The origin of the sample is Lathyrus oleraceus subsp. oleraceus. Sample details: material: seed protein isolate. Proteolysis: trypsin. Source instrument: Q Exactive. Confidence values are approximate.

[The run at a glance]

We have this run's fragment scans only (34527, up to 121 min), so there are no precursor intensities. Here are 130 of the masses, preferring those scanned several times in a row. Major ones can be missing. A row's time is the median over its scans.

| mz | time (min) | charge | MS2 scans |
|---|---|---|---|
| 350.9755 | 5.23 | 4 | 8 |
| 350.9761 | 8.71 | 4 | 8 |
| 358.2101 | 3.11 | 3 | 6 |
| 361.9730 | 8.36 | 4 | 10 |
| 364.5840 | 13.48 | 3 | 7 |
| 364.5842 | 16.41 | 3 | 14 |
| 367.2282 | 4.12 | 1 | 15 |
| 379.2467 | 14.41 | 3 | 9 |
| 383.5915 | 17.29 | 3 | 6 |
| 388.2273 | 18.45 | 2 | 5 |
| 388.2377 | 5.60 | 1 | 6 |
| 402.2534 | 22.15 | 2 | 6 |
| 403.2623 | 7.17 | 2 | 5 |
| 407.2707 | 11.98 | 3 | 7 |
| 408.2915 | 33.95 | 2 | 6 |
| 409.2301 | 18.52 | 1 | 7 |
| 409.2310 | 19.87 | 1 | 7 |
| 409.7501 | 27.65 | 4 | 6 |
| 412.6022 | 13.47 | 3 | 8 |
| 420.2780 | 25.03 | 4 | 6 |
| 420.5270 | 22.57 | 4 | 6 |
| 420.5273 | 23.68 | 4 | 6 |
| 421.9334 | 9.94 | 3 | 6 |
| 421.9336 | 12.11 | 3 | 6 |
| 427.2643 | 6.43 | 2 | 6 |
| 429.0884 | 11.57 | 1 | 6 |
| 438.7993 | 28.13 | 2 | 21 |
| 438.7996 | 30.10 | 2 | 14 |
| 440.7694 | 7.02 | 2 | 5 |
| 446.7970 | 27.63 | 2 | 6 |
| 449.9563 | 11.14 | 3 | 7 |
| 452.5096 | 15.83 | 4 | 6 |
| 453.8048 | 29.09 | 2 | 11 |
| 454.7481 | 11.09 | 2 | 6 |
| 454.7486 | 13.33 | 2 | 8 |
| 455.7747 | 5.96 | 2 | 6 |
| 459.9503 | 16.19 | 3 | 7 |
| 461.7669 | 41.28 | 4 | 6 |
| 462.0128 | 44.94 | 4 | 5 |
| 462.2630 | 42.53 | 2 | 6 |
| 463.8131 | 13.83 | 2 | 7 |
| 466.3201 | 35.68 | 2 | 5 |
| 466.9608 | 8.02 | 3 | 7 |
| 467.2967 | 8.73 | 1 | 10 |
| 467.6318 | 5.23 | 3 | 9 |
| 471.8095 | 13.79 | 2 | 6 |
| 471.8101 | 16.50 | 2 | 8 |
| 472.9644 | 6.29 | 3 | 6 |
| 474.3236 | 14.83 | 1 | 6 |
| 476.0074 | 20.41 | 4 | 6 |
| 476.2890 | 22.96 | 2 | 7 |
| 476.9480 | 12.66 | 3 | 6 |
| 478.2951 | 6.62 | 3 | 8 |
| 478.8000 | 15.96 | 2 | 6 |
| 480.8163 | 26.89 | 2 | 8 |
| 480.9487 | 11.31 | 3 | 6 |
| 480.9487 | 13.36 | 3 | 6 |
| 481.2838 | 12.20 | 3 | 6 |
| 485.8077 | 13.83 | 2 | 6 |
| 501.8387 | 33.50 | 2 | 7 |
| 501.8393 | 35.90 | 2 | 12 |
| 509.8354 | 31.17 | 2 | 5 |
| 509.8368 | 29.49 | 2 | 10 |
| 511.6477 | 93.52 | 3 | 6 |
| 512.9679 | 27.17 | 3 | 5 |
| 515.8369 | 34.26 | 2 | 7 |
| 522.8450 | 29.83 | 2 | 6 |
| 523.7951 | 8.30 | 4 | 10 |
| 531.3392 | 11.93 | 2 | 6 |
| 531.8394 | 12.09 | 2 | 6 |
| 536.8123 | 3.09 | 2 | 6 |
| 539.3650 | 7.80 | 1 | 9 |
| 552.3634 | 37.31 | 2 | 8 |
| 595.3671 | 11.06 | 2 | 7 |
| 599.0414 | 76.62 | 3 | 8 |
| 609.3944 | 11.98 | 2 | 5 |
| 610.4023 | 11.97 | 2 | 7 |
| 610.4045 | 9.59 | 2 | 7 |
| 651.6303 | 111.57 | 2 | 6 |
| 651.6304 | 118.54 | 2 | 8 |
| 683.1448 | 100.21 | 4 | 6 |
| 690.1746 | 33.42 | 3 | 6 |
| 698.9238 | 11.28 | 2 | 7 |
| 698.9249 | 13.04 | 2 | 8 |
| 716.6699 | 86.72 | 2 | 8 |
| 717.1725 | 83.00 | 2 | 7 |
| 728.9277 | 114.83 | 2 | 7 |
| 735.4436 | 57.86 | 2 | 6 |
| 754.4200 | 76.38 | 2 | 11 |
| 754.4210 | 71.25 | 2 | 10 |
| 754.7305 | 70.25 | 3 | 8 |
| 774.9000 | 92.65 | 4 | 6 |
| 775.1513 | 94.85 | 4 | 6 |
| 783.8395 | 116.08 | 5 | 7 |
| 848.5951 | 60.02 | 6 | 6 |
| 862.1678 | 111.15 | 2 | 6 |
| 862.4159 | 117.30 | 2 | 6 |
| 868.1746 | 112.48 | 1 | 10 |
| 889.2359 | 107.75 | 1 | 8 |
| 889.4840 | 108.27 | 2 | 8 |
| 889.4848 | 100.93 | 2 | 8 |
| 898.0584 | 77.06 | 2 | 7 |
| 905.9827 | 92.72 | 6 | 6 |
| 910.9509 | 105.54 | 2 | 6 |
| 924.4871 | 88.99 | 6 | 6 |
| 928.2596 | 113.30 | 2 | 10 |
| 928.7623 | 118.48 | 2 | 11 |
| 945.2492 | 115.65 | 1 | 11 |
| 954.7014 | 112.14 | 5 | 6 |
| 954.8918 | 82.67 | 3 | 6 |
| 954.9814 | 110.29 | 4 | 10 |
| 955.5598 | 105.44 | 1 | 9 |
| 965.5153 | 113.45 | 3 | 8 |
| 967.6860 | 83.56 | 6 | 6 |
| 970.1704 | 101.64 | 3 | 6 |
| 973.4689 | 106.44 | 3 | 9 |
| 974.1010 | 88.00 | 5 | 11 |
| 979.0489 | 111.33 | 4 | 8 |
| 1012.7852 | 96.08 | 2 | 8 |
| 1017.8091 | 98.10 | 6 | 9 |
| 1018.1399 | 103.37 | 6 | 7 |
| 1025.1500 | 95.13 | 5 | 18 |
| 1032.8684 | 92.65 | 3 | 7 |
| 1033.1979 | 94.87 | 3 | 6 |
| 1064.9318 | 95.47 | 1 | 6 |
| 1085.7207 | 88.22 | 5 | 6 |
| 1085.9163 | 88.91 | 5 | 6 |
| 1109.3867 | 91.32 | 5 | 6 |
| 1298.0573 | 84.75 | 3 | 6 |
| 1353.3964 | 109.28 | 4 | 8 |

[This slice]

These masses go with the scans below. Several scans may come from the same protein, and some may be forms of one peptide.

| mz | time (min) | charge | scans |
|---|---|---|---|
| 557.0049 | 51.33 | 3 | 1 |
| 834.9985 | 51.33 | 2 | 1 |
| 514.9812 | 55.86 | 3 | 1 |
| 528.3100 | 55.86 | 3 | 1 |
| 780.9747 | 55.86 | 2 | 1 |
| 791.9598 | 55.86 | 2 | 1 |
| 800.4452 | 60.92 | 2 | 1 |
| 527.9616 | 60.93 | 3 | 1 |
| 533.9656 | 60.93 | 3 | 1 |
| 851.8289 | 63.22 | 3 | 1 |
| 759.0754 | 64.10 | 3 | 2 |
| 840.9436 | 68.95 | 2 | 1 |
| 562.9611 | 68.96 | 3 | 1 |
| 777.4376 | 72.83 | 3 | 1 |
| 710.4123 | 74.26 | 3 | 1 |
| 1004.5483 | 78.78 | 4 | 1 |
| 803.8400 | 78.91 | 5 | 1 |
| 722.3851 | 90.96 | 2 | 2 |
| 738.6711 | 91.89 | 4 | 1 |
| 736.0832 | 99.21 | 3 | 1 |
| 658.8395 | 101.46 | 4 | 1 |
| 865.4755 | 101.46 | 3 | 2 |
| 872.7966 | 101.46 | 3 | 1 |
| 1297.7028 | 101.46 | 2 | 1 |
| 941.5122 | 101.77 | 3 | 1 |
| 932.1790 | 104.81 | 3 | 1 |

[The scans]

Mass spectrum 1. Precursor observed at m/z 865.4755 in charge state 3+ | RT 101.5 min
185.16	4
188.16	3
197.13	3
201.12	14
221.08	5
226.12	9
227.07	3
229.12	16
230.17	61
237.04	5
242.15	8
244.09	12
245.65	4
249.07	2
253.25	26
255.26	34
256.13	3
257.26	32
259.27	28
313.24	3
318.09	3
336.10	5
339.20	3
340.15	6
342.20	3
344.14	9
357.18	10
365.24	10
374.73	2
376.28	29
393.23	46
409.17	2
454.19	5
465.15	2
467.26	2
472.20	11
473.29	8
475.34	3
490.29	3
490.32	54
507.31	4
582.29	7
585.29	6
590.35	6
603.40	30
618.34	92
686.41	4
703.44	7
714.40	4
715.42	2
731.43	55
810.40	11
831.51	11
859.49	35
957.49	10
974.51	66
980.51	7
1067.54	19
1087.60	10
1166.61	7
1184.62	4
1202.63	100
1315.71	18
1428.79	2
Ranked matches:
* [+229.1629]-YPQLQDLDILVSC[+45.9877]VEINK[+229.1629] 90%
Fragment assignments: 376.28: y1 +K[+229.1629]; 490.32: y2 +N; 603.40: y3 +I; 831.51: y5 +VE; 980.51: y6 +C[+45.9877]; 1067.54: y7 +S; 1166.61: y8 +V; 393.23: b1 +[+229.1629]-Y; 490.29: b2 +P; 618.34: b3 +Q; 731.43: b4 +L; 859.49: b5 +Q; 974.51: b6 +D; 1087.60: b7 +L; 1202.63: b8 +D; 1315.71: b9 +I; 1428.79: b10 +L; 473.29: y2-NH3; 715.42: y4-NH3; 714.40: b4-NH3; 957.49: b6-NH3; 1184.62: b8-H2O; 365.24: a1; 590.35: a3; 703.44: a4; 201.12: internal DL-CO; 221.08: internal C[+45.9877]V-CO; 226.12: internal PQ; 229.12: internal DL; 237.04: internal SC[+45.9877]; 242.15: internal QL; 244.09: internal QD; 249.07: internal C[+45.9877]V; 318.09: internal VSC[+45.9877]-H2O; 336.10: internal VSC[+45.9877]; 339.20: internal PQL; 342.20: internal LDI; 344.14: internal DLD; 357.18: internal LQD; 465.15: internal SC[+45.9877]VE; 467.26: internal PQLQ; 472.20: internal QDLD; 582.29: internal PQLQD; 230.17: intact tag

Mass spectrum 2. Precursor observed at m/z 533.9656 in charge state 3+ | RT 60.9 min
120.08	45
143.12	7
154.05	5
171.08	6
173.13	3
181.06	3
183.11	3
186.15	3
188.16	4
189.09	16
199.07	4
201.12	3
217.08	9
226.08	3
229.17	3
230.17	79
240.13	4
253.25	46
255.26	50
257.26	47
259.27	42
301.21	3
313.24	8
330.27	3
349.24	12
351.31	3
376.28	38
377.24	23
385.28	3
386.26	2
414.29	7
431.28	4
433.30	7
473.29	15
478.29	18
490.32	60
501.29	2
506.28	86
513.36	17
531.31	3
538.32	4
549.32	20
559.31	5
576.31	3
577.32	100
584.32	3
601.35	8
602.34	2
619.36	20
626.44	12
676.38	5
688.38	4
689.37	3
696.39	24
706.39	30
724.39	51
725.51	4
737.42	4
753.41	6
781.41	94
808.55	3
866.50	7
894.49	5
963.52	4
Ranked matches:
* (tmt)-FEAFGLSENK(tmt) 99%
Fragment assignments: 376.28: y1 +K(tmt); 490.32: y2 +N; 619.36: y3 +E; 706.39: y4 +S; 377.24: b1 +(tmt)-F; 506.28: b2 +E; 577.32: b3 +A; 724.39: b4 +F; 781.41: b5 +G; 894.49: b6 +L; 473.29: y2-NH3; 601.35: y3-H2O; 688.38: y4-H2O; 689.37: y4-NH3; 559.31: b3-H2O; 963.52: b7-H2O; 349.24: a1; 478.29: a2; 549.32: a3; 696.39: a4; 753.41: a5; 866.50: a6; 173.13: internal LS-CO; 183.11: internal LS-H2O; 189.09: internal SE-CO; 199.07: internal SE-H2O; 201.12: internal LS; 217.08: internal SE; 120.08: imm F; 230.17: intact tag
Probable co-eluting peptide: (tmt)-AIVIVTVNEGK(tmt)/3 at m/z 534.34, with 414.29: b2; 433.30: y2; 513.36: b3; 626.44: b4; 676.38: y4; 725.51: b5

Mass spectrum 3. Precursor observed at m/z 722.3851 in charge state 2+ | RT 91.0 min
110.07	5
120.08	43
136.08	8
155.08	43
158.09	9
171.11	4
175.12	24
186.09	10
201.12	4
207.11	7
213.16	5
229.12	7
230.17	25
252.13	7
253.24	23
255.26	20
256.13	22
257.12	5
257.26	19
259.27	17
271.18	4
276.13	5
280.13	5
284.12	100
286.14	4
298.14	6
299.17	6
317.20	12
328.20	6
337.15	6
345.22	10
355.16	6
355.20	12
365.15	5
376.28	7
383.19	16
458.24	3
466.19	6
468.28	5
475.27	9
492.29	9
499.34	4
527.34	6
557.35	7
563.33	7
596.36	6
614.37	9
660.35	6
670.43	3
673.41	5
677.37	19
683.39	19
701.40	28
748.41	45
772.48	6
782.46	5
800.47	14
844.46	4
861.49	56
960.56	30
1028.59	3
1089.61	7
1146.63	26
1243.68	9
Ranked matches:
* (tmt)-SPLSSVLDSFY 98%
Fragment assignments: 317.20: b1 +(tmt)-S; 527.34: b3 +PL; 614.37: b4 +S; 701.40: b5 +S; 800.47: b6 +V; 1028.59: b8 +LD; 596.36: b4-H2O; 683.39: b5-H2O; 782.46: b6-H2O; 499.34: a3; 673.41: a5; 772.48: a6; 120.08: imm F; 136.08: imm Y; 230.17: intact tag

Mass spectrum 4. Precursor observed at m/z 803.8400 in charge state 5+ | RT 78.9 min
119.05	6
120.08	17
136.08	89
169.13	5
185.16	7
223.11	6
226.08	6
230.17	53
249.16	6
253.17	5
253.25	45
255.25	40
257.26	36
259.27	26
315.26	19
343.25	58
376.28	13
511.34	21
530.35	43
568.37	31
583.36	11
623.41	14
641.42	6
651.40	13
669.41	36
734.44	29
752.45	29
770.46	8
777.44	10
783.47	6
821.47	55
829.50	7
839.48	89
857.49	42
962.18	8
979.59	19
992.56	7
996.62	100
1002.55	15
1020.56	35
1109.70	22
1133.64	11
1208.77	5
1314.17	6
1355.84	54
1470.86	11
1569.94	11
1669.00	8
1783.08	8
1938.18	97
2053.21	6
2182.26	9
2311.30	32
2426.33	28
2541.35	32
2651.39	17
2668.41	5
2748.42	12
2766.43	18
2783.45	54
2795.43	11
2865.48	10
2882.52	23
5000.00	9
Ranked matches:
* (tmt)-IPAGTTSYLVNQDDEEDLRVVDFVIPVNRPGK(tmt) 99%
Fragment assignments: 376.28: y1 +K(tmt); 530.35: y3 +PG; 996.62: y7; 1109.70: y8 +I; 1208.77: y9 +V; 1355.84: y10 +F; 1470.86: y11 +D; 1569.94: y12 +V; 1669.00: y13 +V; 1938.18: y15 +LR; 2053.21: y16 +D; 2182.26: y17 +E; 2311.30: y18 +E; 2426.33: y19 +D; 2541.35: y20 +D; 2783.45: y22 +NQ; 2882.52: y23 +V; 343.25: b1 +(tmt)-I; 511.34: b3 +PA; 568.37: b4 +G; 669.41: b5 +T; 770.46: b6 +T; 857.49: b7 +S; 1020.56: b8 +Y; 1133.64: b9 +L; 783.47: y5-NH3; 979.59: y7-NH3; 2651.39: y21-H2O; 2766.43: y22-NH3; 2865.48: y23-NH3; 651.40: b5-H2O; 752.45: b6-H2O; 839.48: b7-H2O; 1002.55: b8-H2O; 315.26: a1; 641.42: a5; 829.50: a7; 992.56: a8; 120.08: imm F; 136.08: imm Y; 230.17: intact tag

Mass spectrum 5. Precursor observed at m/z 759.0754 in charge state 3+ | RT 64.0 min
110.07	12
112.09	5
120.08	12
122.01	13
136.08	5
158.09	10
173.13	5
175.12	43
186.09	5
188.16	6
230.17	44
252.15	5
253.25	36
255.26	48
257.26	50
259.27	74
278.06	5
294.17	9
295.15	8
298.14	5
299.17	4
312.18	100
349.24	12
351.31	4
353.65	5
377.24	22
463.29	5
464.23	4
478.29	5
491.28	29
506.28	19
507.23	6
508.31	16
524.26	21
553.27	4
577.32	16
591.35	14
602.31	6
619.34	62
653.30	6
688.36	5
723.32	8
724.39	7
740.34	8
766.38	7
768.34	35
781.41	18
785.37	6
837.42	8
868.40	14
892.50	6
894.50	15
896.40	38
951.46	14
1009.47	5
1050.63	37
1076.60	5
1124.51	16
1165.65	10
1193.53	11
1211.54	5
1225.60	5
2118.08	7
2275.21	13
Relative to scan 2, this peptide measures about 675.33 Da heavier. Shared peaks include that scan's b1, b2, b3, b4, b5 and b6. Shifted by that mass: that scan's y2 to 1165.65 (y7 here).
Ranked matches:
* (tmt)-FEAFGLSEN(deam)K(tmt)NQYLR 99%
Fragment assignments: 175.12: y1 +R; 1050.63: y6; 1165.65: y7 +N(deam); 377.24: b1 +(tmt)-F; 506.28: b2 +E; 577.32: b3 +A; 724.39: b4 +F; 781.41: b5 +G; 894.50: b6 +L; 1225.60: b9 +SEN(deam); 158.09: y1-NH3; 349.24: a1; 478.29: a2; 2275.21: prec; 112.09: imm R-NH3; 120.08: imm F; 136.08: imm Y; 230.17: intact tag

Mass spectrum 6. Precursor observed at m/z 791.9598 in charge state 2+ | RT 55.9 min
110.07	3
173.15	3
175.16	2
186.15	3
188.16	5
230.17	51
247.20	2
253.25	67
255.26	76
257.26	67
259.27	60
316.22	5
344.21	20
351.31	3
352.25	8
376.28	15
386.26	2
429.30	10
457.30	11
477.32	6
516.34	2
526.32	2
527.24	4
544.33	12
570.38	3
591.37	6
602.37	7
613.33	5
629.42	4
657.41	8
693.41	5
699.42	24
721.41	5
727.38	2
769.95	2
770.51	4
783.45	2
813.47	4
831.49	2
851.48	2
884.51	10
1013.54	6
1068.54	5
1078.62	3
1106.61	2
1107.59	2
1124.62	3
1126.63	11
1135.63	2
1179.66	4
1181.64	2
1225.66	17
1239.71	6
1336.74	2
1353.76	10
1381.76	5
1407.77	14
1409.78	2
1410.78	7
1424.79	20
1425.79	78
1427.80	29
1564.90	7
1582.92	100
Ranked matches: not identified

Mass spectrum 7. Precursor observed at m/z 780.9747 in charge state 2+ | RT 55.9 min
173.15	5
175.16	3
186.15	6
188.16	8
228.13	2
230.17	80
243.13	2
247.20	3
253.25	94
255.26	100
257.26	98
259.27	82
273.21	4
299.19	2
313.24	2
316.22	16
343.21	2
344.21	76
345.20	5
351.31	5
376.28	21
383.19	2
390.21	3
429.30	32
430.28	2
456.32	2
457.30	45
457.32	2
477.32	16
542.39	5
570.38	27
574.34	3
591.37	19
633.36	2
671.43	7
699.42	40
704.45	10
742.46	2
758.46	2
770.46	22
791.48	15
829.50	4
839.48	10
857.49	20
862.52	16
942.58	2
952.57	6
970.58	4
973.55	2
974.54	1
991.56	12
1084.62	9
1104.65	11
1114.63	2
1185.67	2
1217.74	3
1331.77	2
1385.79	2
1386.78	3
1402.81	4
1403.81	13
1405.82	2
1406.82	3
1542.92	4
Ranked matches:
* (tmt)-NILEASLNTK(tmt) 99%
Fragment assignments: 376.28: y1 +K(tmt); 477.32: y2 +T; 591.37: y3 +N; 704.45: y4 +L; 791.48: y5 +S; 862.52: y6 +A; 991.56: y7 +E; 1104.65: y8 +L; 1217.74: y9 +I; 344.21: b1 +(tmt)-N; 457.30: b2 +I; 570.38: b3 +L; 699.42: b4 +E; 770.46: b5 +A; 857.49: b6 +S; 970.58: b7 +L; 1084.62: b8 +N; 1185.67: b9 +T; 574.34: y3-NH3; 973.55: y7-H2O; 974.54: y7-NH3; 839.48: b6-H2O; 952.57: b7-H2O; 316.22: a1; 429.30: a2; 542.39: a3; 671.43: a4; 742.46: a5; 829.50: a6; 942.58: a7; 228.13: internal LN; 243.13: internal LE; 230.17: intact tag

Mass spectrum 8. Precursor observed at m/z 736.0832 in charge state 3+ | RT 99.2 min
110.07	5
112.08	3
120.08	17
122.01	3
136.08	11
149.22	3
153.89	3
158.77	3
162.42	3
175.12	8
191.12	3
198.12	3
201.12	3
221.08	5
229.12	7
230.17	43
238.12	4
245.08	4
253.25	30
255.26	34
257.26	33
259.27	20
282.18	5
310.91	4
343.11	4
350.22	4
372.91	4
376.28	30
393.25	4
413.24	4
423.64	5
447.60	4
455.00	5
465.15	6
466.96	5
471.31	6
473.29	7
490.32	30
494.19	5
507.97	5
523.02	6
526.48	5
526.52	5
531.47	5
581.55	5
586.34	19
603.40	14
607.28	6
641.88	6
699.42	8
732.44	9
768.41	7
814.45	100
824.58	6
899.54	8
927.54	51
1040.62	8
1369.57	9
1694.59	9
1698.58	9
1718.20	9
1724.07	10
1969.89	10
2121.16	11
Relative to scan 1, the neutral mass is about 388.18 Da lighter. Recurring here: scan 1's y1, y2 and y3. Shifted by that mass: that scan's b5 to 471.31 (b2 here), b6 to 586.34 (b3 here), b7 to 699.42 (b4 here), b8 to 814.45 (b5 here), b9 to 927.54 (b6 here).
Ranked matches:
* [+229.1629]-LQDLDILVSC[+45.9877]VEINK[+229.1629] 90%
Fragment assignments: 376.28: y1 +K[+229.1629]; 490.32: y2 +N; 603.40: y3 +I; 732.44: y4 +E; 471.31: b2 +[+229.1629]-LQ; 586.34: b3 +D; 699.42: b4 +L; 814.45: b5 +D; 927.54: b6 +I; 1040.62: b7 +L; 473.29: y2-NH3; 899.54: a6; 465.15: internal SC[+45.9877]VE; 230.17: intact tag

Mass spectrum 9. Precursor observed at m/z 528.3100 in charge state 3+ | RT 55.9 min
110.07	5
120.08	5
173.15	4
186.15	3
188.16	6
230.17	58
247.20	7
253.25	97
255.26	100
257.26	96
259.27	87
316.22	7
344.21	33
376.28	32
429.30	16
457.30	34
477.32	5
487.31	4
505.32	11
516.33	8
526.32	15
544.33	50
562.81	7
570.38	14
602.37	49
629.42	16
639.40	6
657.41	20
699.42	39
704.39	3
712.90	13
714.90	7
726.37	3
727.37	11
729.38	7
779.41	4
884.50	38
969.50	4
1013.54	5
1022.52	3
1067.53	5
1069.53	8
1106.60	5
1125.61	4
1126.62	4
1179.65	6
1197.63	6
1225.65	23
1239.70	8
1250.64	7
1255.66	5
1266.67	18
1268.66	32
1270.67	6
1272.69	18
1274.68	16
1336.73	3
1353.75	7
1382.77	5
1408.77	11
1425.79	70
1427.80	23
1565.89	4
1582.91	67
Ranked matches: unassigned

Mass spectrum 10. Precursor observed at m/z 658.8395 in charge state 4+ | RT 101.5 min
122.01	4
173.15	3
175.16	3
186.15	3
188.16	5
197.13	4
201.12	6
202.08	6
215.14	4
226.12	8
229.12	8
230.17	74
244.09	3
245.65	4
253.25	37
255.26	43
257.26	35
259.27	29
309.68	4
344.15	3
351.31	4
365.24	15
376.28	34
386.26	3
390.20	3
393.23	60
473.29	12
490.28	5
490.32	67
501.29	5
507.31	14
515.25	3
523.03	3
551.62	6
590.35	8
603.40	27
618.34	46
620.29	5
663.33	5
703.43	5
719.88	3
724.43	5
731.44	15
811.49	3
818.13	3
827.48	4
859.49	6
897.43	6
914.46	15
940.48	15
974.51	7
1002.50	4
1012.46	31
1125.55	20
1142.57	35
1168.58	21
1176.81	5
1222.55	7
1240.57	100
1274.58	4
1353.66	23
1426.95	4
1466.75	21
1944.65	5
Ranked matches:
* (tmt)-YPQLQDLDILVSC(mmts)VEINK(tmt), carrying a calcium ion in place of two protons (+37.947 Da) at an undetermined site 40%
Fragment assignments: 376.28: y1 +K[+229.1629]; 490.32: y2 +N; 603.40: y3 +I; 393.23: b1 +[+229.1629]-Y; 490.28: b2 +P; 618.34: b3 +Q; 859.49: b5 +LQ; 1012.46: b6 +D[+37.9469]; 1125.55: b7 +L; 1240.57: b8 +D; 1353.66: b9 +I; 1466.75: b10 +L; 473.29: y2-NH3; 365.24: a1; 590.35: a3; 201.12: internal LD-CO; 226.12: internal PQ; 229.12: internal LD; 230.17: intact tag

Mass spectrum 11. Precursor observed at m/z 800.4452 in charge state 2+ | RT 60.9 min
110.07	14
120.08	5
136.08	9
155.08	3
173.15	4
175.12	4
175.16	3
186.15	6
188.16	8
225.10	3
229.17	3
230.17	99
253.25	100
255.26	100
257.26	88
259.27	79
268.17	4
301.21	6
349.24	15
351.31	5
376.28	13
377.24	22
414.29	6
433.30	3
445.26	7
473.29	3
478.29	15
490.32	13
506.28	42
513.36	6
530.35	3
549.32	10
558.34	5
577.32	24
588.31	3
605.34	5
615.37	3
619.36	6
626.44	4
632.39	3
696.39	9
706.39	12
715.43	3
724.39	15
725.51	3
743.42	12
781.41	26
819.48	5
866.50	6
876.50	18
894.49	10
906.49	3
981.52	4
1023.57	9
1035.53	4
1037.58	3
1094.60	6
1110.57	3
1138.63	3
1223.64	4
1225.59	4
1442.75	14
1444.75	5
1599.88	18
The same neutral mass as scan 2, in a different charge state and at about the same time. Shared peaks include scan 2's b3, b4, b5, b6, y1, y2, y3 and y4.
Ranked matches:
* (tmt)-FEAFGLSENK(tmt) 99%
Fragment assignments: 376.28: y1 +K(tmt); 490.32: y2 +N; 619.36: y3 +E; 706.39: y4 +S; 819.48: y5 +L; 876.50: y6 +G; 1023.57: y7 +F; 1094.60: y8 +A; 1223.64: y9 +E; 377.24: b1 +(tmt)-F; 506.28: b2 +E; 577.32: b3 +A; 724.39: b4 +F; 781.41: b5 +G; 894.49: b6 +L; 981.52: b7 +S; 1110.57: b8 +E; 473.29: y2-NH3; 349.24: a1; 478.29: a2; 549.32: a3; 696.39: a4; 866.50: a6; 1599.88: prec; 120.08: imm F; 230.17: intact tag

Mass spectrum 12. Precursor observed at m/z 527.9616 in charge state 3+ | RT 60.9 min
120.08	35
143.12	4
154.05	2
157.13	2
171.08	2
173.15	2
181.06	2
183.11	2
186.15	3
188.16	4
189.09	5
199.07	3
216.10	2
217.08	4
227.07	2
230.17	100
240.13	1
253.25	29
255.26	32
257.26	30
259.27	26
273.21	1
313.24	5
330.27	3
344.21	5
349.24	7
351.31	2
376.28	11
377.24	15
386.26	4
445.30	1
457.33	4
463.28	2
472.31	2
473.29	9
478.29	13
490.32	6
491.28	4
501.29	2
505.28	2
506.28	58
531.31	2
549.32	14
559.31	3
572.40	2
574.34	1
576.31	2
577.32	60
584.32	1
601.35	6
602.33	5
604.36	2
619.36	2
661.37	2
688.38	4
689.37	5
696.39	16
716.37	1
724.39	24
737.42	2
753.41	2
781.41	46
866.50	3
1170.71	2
Against scan 2, the neutral mass is about 18.01 Da lighter. The peaks in common include that scan's b1, b2, b3, b4, b5, y1, y2 and y3. Shifted by that mass: that scan's y4 to 688.38.
Ranked matches:
* (tmt)-FEAFGLS(-h2o)ENK(tmt) 75%
* (tmt)-FEAFGLSE(-h2o)NK(tmt) 10%
Positional isomers that this scan does not fully resolve.
Fragment assignments, assuming the first: 376.28: y1 +K(tmt); 490.32: y2 +N; 619.36: y3 +E; 688.38: y4 +S(-h2o); 377.24: b1 +(tmt)-F; 506.28: b2 +E; 577.32: b3 +A; 724.39: b4 +F; 781.41: b5 +G; 472.31: y2-H2O; 473.29: y2-NH3; 601.35: y3-H2O; 602.33: y3-NH3; 559.31: b3-H2O; 349.24: a1; 478.29: a2; 549.32: a3; 696.39: a4; 753.41: a5; 171.08: internal S(-h2o)E-CO; 181.06: internal S(-h2o)E-H2O; 183.11: internal LS(-h2o); 199.07: internal S(-h2o)E; 240.13: internal GLS(-h2o); 120.08: imm F; 230.17: intact tag

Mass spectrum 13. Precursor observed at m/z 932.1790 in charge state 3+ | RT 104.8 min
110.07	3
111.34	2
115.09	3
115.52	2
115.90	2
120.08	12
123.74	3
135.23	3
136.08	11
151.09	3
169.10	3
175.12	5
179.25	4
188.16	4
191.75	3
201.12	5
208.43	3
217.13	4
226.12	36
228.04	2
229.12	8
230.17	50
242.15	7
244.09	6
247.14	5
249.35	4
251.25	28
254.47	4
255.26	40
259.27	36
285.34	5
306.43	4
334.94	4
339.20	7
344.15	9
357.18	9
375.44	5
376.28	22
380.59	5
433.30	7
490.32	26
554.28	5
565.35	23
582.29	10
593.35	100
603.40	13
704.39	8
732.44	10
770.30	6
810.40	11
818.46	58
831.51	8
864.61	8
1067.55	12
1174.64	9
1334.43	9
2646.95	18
Ranked matches:
* [+229.1629]-K[+72.0211]YPQLQDLDILVSC[+45.9877]VEINK[+229.1629] 40%
Fragment assignments: 376.28: y1 +K[+229.1629]; 490.32: y2 +N; 603.40: y3 +I; 732.44: y4 +E; 831.51: y5 +V; 1067.55: y7 +SC[+45.9877]; 593.35: b2 +[+229.1629]-K[+72.0211]Y; 818.46: b4 +PQ; 1174.64: b7 +LQD; 565.35: a2; 201.12: internal DL-CO; 226.12: internal PQ; 229.12: internal DL; 242.15: internal QL; 244.09: internal QD; 339.20: internal PQL; 344.15: internal DLD; 357.18: internal LQD; 582.29: internal PQLQD; 136.08: imm Y; 230.17: intact tag

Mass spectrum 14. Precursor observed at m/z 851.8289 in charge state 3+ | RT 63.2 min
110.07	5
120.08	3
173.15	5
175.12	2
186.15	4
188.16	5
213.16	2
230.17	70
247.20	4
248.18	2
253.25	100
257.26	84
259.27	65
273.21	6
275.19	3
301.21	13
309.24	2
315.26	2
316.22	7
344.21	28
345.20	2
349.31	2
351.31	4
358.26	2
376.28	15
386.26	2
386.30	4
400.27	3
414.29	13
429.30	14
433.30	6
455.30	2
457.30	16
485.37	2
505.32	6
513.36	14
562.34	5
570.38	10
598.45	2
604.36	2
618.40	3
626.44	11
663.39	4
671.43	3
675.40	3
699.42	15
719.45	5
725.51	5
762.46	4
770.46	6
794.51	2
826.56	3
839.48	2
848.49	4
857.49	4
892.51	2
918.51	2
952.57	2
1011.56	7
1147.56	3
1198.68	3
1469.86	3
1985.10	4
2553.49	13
Compared with scan 7, the neutral mass is about 992.53 Da heavier. The peaks in common include that scan's b1, b2, b3, b4, b5, b6 and y1. Moved by the same mass: that scan's y2 to 1469.86 (y8 here).
Ranked matches:
* (tmt)-NILEASLNTK(tmt)YETIEK(tmt) 99%
Fragment assignments: 376.28: y1 +K(tmt); 505.32: y2 +E; 618.40: y3 +I; 719.45: y4 +T; 848.49: y5 +E; 1011.56: y6 +Y; 1469.86: y8 +TK(tmt); 892.51: y11^2+ +SLN; 344.21: b1 +(tmt)-N; 457.30: b2 +I; 570.38: b3 +L; 699.42: b4 +E; 770.46: b5 +A; 857.49: b6 +S; 358.26: y1-H2O; 839.48: b6-H2O; 952.57: b7-H2O; 316.22: a1; 429.30: a2; 671.43: a4; 230.17: intact tag

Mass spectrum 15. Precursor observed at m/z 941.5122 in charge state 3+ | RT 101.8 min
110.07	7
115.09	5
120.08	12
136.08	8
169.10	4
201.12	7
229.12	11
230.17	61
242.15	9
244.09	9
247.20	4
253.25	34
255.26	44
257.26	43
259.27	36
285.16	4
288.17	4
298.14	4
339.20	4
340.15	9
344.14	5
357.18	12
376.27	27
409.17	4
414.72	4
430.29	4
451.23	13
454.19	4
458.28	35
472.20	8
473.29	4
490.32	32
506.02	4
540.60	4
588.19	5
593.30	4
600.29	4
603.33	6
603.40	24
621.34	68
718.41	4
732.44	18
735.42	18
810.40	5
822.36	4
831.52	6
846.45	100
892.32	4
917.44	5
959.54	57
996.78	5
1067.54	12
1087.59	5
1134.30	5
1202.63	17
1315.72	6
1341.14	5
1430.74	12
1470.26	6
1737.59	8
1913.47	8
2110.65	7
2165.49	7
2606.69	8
Ranked matches:
* [+229.1629]-K[+100.0160]YPQLQDLDILVSC[+45.9877]VEINK[+229.1629] 40%
Fragment assignments: 376.27: y1 +K[+229.1629]; 490.32: y2 +N; 603.40: y3 +I; 732.44: y4 +E; 831.52: y5 +V; 1067.54: y7 +SC[+45.9877]; 458.28: b1 +[+229.1629]-K[+100.0160]; 621.34: b2 +Y; 718.41: b3 +P; 846.45: b4 +Q; 959.54: b5 +L; 1087.59: b6 +Q; 1202.63: b7 +D; 1315.72: b8 +L; 1430.74: b9 +D; 473.29: y2-NH3; 603.33: b2-H2O; 414.72: b4-H2O^2+; 593.30: b7-NH3^2+; 430.29: a1; 201.12: internal DL-CO; 229.12: internal DL; 242.15: internal QL; 244.09: internal QD; 339.20: internal PQL; 344.14: internal DLD; 357.18: internal LQD; 472.20: internal QDLD; 136.08: imm Y; 230.17: intact tag

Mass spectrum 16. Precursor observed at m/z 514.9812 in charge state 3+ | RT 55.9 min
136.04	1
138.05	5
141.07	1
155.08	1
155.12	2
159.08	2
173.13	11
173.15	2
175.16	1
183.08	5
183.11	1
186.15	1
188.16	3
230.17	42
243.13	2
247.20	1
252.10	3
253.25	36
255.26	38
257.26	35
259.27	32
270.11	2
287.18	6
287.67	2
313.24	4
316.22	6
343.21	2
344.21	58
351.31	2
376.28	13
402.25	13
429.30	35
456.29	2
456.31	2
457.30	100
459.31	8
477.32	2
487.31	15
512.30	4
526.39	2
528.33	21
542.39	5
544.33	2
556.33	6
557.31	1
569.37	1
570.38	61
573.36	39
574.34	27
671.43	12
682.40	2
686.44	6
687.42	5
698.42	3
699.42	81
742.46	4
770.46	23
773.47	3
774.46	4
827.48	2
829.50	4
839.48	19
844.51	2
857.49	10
Against scan 7, this peptide measures about 18.01 Da lighter. Recurring here: that scan's b1, b2, b3, b4, b5, b6 and y1. Shifted by that mass: that scan's y2 to 459.31, y3 to 573.36, y4 to 686.44, y5 to 773.47, y6 to 844.51.
Ranked matches:
* (tmt)-NILEASLNT(-h2o)K(tmt) 85%
Fragment assignments: 376.28: y1 +K(tmt); 459.31: y2 +T(-h2o); 573.36: y3 +N; 287.18: y3^2+; 686.44: y4 +L; 773.47: y5 +S; 844.51: y6 +A; 344.21: b1 +(tmt)-N; 457.30: b2 +I; 570.38: b3 +L; 699.42: b4 +E; 770.46: b5 +A; 857.49: b6 +S; 556.33: y3-NH3; 827.48: y6-NH3; 682.40: b4-NH3; 839.48: b6-H2O; 316.22: a1; 429.30: a2; 542.39: a3; 671.43: a4; 742.46: a5; 829.50: a6; 141.07: internal AS-H2O; 159.08: internal AS; 243.13: internal LE; 230.17: intact tag

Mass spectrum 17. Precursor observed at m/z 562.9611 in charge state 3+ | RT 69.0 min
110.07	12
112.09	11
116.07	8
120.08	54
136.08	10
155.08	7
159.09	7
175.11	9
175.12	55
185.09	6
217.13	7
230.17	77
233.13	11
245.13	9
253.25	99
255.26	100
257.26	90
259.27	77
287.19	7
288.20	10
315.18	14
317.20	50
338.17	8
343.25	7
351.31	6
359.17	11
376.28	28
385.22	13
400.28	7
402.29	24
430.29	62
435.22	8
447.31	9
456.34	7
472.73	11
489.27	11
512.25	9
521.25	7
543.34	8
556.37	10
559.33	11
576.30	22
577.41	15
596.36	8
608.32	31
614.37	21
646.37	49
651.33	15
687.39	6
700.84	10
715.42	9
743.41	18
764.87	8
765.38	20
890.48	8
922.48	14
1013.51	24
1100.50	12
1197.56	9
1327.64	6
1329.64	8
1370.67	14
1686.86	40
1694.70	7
Ranked matches:
* (tmt)-SLPSEFEPFNLR with a sodium ion in place of a proton (+21.982 Da); the site is not settled 90%
Fragment assignments: 175.12: y1 +R; 288.20: y2 +L; 646.37: y5 +PFN; 472.73: y7^2+ +FE(na); 1370.67: y11; 317.20: b1 +(tmt)-S; 430.29: b2 +L; 614.37: b4 +PS; 743.41: b5 +E; 890.48: b6 +F; 385.22: y3-NH3; 315.18: y5-NH3^2+; 596.36: b4-H2O; 402.29: a2; 715.42: a5; 1686.86: prec; 359.17: internal PFN; 112.09: imm R-NH3; 120.08: imm F; 230.17: intact tag

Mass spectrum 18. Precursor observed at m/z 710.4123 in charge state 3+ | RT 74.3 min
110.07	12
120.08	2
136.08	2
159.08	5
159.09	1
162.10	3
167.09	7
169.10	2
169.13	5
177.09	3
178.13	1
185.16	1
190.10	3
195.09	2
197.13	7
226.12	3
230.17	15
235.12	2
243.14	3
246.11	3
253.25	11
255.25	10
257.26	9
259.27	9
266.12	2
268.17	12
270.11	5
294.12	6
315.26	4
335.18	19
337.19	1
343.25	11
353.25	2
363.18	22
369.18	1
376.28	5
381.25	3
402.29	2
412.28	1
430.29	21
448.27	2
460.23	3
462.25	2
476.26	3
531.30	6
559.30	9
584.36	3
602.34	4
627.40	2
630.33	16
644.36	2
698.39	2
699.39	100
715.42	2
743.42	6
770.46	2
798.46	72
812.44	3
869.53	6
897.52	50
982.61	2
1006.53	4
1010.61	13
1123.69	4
Ranked matches:
* (tmt)-LSPGDVVIIPAGHPVAISAS 99%
Fragment assignments: 177.09: y2 +AS; 644.36: y7; 1006.53: y11; 343.25: b1 +(tmt)-L; 430.29: b2 +S; 584.36: b4 +PG; 699.39: b5 +D; 798.46: b6 +V; 897.52: b7 +V; 1010.61: b8 +I; 1123.69: b9 +I; 159.08: y2-H2O; 246.11: y3-H2O; 412.28: b2-H2O; 315.26: a1; 402.29: a2; 770.46: a6; 869.53: a7; 982.61: a8; 167.09: internal GH-CO; 169.10: internal PA; 169.13: internal PV-CO; 195.09: internal GH; 197.13: internal PV; 226.12: internal PAG; 235.12: internal HP; 266.12: internal AGH; 268.17: internal PVA; 270.11: internal PGD; 363.18: internal PAGH; 369.18: internal PGDV; 381.25: internal PVAI; 460.23: internal PAGHP; 559.30: internal PAGHPV; 110.07: imm H; 230.17: intact tag

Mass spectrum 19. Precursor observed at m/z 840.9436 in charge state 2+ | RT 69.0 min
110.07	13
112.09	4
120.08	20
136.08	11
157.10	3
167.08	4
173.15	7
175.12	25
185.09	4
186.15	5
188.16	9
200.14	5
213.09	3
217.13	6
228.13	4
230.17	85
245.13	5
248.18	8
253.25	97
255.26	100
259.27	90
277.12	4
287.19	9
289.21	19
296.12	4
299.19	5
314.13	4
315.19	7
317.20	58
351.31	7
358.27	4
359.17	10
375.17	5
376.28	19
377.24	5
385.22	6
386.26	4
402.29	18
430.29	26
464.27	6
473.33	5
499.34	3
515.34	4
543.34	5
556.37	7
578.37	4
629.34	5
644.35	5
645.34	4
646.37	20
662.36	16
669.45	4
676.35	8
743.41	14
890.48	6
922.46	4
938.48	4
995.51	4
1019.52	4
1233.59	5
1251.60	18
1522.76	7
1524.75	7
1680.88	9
Against scan 17, this peptide measures about 5.99 Da lighter. The peaks in common include scan 17's b1, b2, b5, b6 and y1.
Ranked matches:
* (tmt)-SLPSEFEP(ox)FNLR 75%
Fragment assignments: 175.12: y1 +R; 662.36: y5; 938.48: y7 +FE; 1251.60: y10 +PSE; 317.20: b1 +(tmt)-S; 430.29: b2 +L; 743.41: b5 +PSE; 890.48: b6 +F; 1019.52: b7 +E; 385.22: y3-NH3; 645.34: y5-NH3; 1233.59: y10-H2O; 289.21: a1; 402.29: a2; 499.34: a3; 1680.88: prec; 296.12: internal PSE-H2O; 314.13: internal PSE; 375.17: internal P(ox)FN; 112.09: imm R-NH3; 120.08: imm F; 230.17: intact tag

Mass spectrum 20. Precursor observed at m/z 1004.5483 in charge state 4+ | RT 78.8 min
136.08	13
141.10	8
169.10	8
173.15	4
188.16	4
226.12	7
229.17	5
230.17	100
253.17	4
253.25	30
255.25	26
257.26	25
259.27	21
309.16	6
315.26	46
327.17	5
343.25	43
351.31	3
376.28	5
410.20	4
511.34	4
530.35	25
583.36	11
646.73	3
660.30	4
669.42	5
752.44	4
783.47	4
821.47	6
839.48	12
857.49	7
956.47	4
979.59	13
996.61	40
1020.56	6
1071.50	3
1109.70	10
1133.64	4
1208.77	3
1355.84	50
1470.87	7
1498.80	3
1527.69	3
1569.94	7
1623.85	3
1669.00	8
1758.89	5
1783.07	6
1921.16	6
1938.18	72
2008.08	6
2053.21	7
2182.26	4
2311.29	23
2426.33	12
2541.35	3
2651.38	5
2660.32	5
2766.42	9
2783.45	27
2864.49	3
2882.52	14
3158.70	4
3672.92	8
The same neutral mass as scan 4, in a different charge state and at about the same time. Shared peaks include scan 4's y15, y16, y17, y18, y19, y20, y22 and y23.
Ranked matches:
* (tmt)-IPAGTTSYLVNQDDEEDLRVVDFVIPVNRPGK(tmt) 99%
Fragment assignments: 376.28: y1 +K(tmt); 530.35: y3 +PG; 996.61: y7; 1109.70: y8 +I; 1208.77: y9 +V; 1355.84: y10 +F; 1470.87: y11 +D; 1569.94: y12 +V; 1669.00: y13 +V; 1938.18: y15 +LR; 646.73: y15^3+; 2053.21: y16 +D; 2182.26: y17 +E; 2311.29: y18 +E; 2426.33: y19 +D; 2541.35: y20 +D; 2783.45: y22 +NQ; 2882.52: y23 +V; 3158.70: y25 +YL; 3672.92: y31; 343.25: b1 +(tmt)-I; 511.34: b3 +PA; 669.42: b5 +GT; 857.49: b7 +TS; 1020.56: b8 +Y; 1133.64: b9 +L; 2660.32: b22; 783.47: y5-NH3; 979.59: y7-NH3; 1921.16: y15-NH3; 2651.38: y21-H2O; 2766.42: y22-NH3; 2864.49: y23-H2O; 752.44: b6-H2O; 839.48: b7-H2O; 315.26: a1; 2008.08: prec^2+; 141.10: internal PA-CO; 169.10: internal PA; 226.12: internal PAG; 327.17: internal PAGT; 136.08: imm Y; 230.17: intact tag

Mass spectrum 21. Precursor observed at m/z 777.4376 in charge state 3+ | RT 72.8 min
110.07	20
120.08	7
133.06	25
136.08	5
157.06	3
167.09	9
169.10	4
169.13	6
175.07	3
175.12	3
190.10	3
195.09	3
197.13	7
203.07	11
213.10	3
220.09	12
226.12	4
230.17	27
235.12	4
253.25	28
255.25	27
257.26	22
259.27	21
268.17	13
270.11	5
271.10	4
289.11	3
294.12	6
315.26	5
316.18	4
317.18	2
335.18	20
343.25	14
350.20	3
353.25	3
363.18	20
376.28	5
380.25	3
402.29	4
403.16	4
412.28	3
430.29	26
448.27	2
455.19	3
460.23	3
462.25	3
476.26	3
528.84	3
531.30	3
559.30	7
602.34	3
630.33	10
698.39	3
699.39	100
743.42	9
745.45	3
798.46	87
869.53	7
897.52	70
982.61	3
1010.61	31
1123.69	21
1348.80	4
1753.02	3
Relative to scan 18, the neutral mass is about 201.08 Da heavier. Recurring here: that scan's b1, b2, b5, b6, b7, b8 and b9.
Ranked matches:
* (tmt)-LSPGDVVIIPAGHPVAISASSN 99%
Fragment assignments: 133.06: y1 +N; 220.09: y2 +S; 343.25: b1 +(tmt)-L; 430.29: b2 +S; 699.39: b5 +PGD; 798.46: b6 +V; 897.52: b7 +V; 1010.61: b8 +I; 1123.69: b9 +I; 1348.80: b12 +PAG; 1753.02: b16; 203.07: y2-NH3; 289.11: y3-H2O; 412.28: b2-H2O; 315.26: a1; 402.29: a2; 869.53: a7; 982.61: a8; 157.06: internal SS-H2O; 167.09: internal GH-CO; 169.10: internal PA; 169.13: internal PV-CO; 175.07: internal SS; 195.09: internal GH; 197.13: internal PV; 226.12: internal PAG; 235.12: internal HP; 268.17: internal PVA; 270.11: internal PGD; 363.18: internal PAGH; 460.23: internal PAGHP; 559.30: internal PAGHPV; 110.07: imm H; 230.17: intact tag

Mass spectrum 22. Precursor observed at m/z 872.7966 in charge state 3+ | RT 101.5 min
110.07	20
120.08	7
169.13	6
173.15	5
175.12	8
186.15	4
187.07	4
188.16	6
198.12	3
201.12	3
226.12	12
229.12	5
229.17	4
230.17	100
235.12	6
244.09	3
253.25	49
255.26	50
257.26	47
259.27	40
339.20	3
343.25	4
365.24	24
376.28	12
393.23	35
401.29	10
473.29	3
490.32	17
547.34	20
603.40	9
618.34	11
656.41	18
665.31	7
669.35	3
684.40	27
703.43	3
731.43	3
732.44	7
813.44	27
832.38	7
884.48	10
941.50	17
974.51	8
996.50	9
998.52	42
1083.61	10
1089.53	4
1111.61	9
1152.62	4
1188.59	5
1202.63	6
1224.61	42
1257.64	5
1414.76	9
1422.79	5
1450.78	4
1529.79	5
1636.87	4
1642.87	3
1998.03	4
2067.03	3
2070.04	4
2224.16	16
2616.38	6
Ranked matches: no reliable match

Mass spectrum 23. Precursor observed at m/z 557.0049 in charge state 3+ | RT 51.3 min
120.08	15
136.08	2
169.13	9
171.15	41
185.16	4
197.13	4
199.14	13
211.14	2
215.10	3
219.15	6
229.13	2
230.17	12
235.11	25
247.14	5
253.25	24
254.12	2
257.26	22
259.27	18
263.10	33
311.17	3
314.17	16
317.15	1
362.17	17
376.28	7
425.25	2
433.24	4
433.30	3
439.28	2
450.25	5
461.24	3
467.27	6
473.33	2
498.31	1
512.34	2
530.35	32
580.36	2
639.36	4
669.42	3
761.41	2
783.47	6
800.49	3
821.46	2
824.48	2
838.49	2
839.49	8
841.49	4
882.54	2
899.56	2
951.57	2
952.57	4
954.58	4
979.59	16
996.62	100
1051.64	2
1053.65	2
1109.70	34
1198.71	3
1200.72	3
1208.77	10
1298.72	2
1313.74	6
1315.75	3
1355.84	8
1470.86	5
Relative to scan 4, the neutral mass is about 2346.17 Da lighter. Shared peaks include that scan's y1, y3, y7, y8, y9, y10 and y11.
Ranked matches:
* VVDFVIPVNRPGK(tmt) 99%
Fragment assignments: 376.28: y1 +K(tmt); 433.30: y2 +G; 530.35: y3 +P; 800.49: y5 +NR; 899.56: y6 +V; 996.62: y7 +P; 1109.70: y8 +I; 1208.77: y9 +V; 1355.84: y10 +F; 1470.86: y11 +D; 199.14: b2 +VV; 314.17: b3 +D; 461.24: b4 +F; 512.34: y3-H2O; 669.42: y4-NH3; 783.47: y5-NH3; 882.54: y6-NH3; 979.59: y7-NH3; 171.15: a2; 433.24: a4; 169.13: internal PV-CO; 197.13: internal PV; 211.14: internal IP; 215.10: internal VD; 219.15: internal FV-CO; 235.11: internal DF-CO; 247.14: internal FV; 263.10: internal DF; 311.17: internal PVN; 362.17: internal VDF; 467.27: internal PVNR; 120.08: imm F; 230.17: intact tag

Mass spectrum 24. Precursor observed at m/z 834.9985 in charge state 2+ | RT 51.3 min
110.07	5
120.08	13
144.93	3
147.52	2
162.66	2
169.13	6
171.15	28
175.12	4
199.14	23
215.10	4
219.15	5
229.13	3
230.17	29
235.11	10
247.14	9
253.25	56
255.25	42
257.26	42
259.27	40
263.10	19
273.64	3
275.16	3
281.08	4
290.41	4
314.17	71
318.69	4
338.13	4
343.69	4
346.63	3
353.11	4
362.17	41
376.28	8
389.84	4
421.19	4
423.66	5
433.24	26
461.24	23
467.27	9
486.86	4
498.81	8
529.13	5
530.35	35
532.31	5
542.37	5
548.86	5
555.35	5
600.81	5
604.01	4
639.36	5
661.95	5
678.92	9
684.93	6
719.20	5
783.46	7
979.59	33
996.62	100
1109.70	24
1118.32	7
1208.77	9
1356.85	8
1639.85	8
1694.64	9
The same neutral mass as scan 23, at another charge and at about the same time. The peaks in common include that scan's b2, b3, b4, y1, y3, y7, y8 and y9.
Ranked matches:
* VVDFVIPVNRPGK(tmt) 90%
Fragment assignments: 376.28: y1 +K(tmt); 530.35: y3 +PG; 996.62: y7; 498.81: y7^2+; 1109.70: y8 +I; 555.35: y8^2+; 1208.77: y9 +V; 199.14: b2 +VV; 314.17: b3 +D; 461.24: b4 +F; 783.46: y5-NH3; 979.59: y7-NH3; 171.15: a2; 433.24: a4; 215.10: internal VD; 219.15: internal FV-CO; 235.11: internal DF-CO; 247.14: internal FV; 263.10: internal DF; 362.17: internal VDF; 467.27: internal PVNR; 120.08: imm F; 230.17: intact tag

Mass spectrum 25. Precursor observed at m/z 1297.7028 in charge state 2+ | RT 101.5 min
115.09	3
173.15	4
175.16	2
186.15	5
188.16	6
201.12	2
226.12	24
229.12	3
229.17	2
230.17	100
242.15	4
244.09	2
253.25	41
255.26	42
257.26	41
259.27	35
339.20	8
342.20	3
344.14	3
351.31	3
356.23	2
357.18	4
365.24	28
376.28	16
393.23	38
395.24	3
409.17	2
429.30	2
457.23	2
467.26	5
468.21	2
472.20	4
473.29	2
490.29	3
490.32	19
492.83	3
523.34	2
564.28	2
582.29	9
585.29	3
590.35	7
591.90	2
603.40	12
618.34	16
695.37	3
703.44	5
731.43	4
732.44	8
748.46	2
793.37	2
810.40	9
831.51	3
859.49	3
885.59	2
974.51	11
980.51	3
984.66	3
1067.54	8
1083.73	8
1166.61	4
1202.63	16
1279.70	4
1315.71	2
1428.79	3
The same neutral mass as scan 1, in a different charge state and at about the same time. The peaks in common include that scan's b10, y1, y2, y3, y5, y6, y7 and y8.
Ranked matches:
* [+229.1629]-YPQLQDLDILVSC[+45.9877]VEINK[+229.1629] 90%
Fragment assignments: 376.28: y1 +K[+229.1629]; 490.32: y2 +N; 603.40: y3 +I; 732.44: y4 +E; 831.51: y5 +V; 980.51: y6 +C[+45.9877]; 1067.54: y7 +S; 1166.61: y8 +V; 1279.70: y9 +L; 393.23: b1 +[+229.1629]-Y; 490.29: b2 +P; 618.34: b3 +Q; 731.43: b4 +L; 859.49: b5 +Q; 974.51: b6 +D; 1202.63: b8 +LD; 1315.71: b9 +I; 1428.79: b10 +L; 473.29: y2-NH3; 365.24: a1; 590.35: a3; 703.44: a4; 339.20: internal PQL; 342.20: internal LDI; 344.14: internal DLD; 357.18: internal LQD; 457.23: internal DLDI; 467.26: internal PQLQ; 472.20: internal QDLD; 582.29: internal PQLQD; 695.37: internal PQLQDL; 230.17: intact tag

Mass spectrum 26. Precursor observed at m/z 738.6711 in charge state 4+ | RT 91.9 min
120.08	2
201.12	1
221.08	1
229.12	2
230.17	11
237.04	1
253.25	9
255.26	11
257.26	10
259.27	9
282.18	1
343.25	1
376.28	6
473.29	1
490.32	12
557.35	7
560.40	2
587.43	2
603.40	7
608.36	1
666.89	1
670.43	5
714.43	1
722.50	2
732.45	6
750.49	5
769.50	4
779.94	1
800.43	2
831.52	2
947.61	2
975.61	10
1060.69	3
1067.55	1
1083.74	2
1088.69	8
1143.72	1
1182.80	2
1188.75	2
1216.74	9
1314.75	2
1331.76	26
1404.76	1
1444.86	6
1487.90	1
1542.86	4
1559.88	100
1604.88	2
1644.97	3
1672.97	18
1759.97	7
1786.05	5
Against scan 1, the neutral mass is about 357.25 Da heavier. The peaks in common include that scan's y1, y2, y3, y5 and y7. Shifted by that mass: scan 1's b1 to 750.49 (b2 here), b3 to 975.61 (b4 here), b4 to 1088.69 (b5 here), b5 to 1216.74 (b6 here), b6 to 1331.76 (b7 here).
Ranked matches:
* [+229.1629]-K[+229.1629]YPQLQDLDILVSC[+45.9877]VEINK[+229.1629] 90%
Fragment assignments: 376.28: y1 +K[+229.1629]; 490.32: y2 +N; 603.40: y3 +I; 732.45: y4 +E; 831.52: y5 +V; 1067.55: y7 +SC[+45.9877]; 587.43: b1 +[+229.1629]-K[+229.1629]; 750.49: b2 +Y; 975.61: b4 +PQ; 1088.69: b5 +L; 1216.74: b6 +Q; 1331.76: b7 +D; 1444.86: b8 +L; 1559.88: b9 +D; 1672.97: b10 +I; 1786.05: b11 +L; 473.29: y2-NH3; 714.43: y4-H2O; 1314.75: b7-NH3; 1542.86: b9-NH3; 722.50: a2; 947.61: a4; 1060.69: a5; 1188.75: a6; 1644.97: a10; 201.12: internal DL-CO; 229.12: internal DL; 237.04: internal SC[+45.9877]; 230.17: intact tag

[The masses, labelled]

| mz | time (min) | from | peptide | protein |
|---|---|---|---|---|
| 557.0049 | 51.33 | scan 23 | VVDFVIPVNRPGK(tmt) | CVCA |
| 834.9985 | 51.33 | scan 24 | VVDFVIPVNRPGK(tmt) | CVCA |
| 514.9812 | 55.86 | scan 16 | (tmt)-NILEASLNT(-h2o)K(tmt) | CVCA |
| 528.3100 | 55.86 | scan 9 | unknown | - |
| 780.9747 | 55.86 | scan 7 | (tmt)-NILEASLNTK(tmt) | CVCA |
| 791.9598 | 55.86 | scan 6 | unknown | - |
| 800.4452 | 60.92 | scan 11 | (tmt)-FEAFGLSENK(tmt) | CVCA |
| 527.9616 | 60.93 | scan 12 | (tmt)-FEAFGLS(-h2o)ENK(tmt) (site uncertain) | CVCA |
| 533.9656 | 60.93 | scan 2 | (tmt)-FEAFGLSENK(tmt) | CVCA |
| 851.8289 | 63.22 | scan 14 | (tmt)-NILEASLNTK(tmt)YETIEK(tmt) | CVCA |
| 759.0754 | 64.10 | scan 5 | (tmt)-FEAFGLSEN(deam)K(tmt)NQYLR | CVCA |
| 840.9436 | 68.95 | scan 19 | (tmt)-SLPSEFEP(ox)FNLR (uncertain) | CVCA, if the peptide is right |
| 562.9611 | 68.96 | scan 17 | (tmt)-SLPSEFEPFNLR + a sodium ion in place of a proton (+21.982 Da) (site open) | CVCA |
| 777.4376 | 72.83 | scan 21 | (tmt)-LSPGDVVIIPAGHPVAISASSN | CVCA |
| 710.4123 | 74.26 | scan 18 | (tmt)-LSPGDVVIIPAGHPVAISAS | CVCA |
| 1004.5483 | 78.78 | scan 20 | (tmt)-IPAGTTSYLVNQDDEEDLRVVDFVIPVNRPGK(tmt) | CVCA |
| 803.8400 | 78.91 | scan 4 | (tmt)-IPAGTTSYLVNQDDEEDLRVVDFVIPVNRPGK(tmt) | CVCA |
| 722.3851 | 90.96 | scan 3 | (tmt)-SPLSSVLDSFY | CVCA |
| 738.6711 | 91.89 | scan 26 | [+229.1629]-K[+229.1629]YPQLQDLDILVSC[+45.9877]VEINK[+229.1629] | CVCA |
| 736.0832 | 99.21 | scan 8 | [+229.1629]-LQDLDILVSC[+45.9877]VEINK[+229.1629] | CVCA |
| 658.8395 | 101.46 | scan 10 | (tmt)-YPQLQDLDILVSC(mmts)VEINK(tmt) with a calcium ion in place of two protons (+37.947 Da) (unlocalised) (only a guess) | CVCA, if the peptide is right |
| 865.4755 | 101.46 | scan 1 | [+229.1629]-YPQLQDLDILVSC[+45.9877]VEINK[+229.1629] | CVCA |
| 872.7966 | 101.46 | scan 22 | unknown | - |
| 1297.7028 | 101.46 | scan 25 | [+229.1629]-YPQLQDLDILVSC[+45.9877]VEINK[+229.1629] | CVCA |
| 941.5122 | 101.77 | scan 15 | [+229.1629]-K[+100.0160]YPQLQDLDILVSC[+45.9877]VEINK[+229.1629] (only a guess) | CVCA, if the peptide is right |
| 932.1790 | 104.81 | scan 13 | [+229.1629]-K[+72.0211]YPQLQDLDILVSC[+45.9877]VEINK[+229.1629] (only a guess) | CVCA, if the peptide is right |

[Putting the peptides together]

- Scans 1, 2, 3, 4, 5, 7, 8, 11, 12, 14, 16, 17, 18, 20, 21, 23, 24, 25 and 26: 13 peptides of Convicilin (CVCA, P13915). These scans cover residues 246-292, 297-312, 362-373, 394-412, 466-487 and 561-571 of its 571 residues. Scans 10, 13, 15 and 19 may belong here too.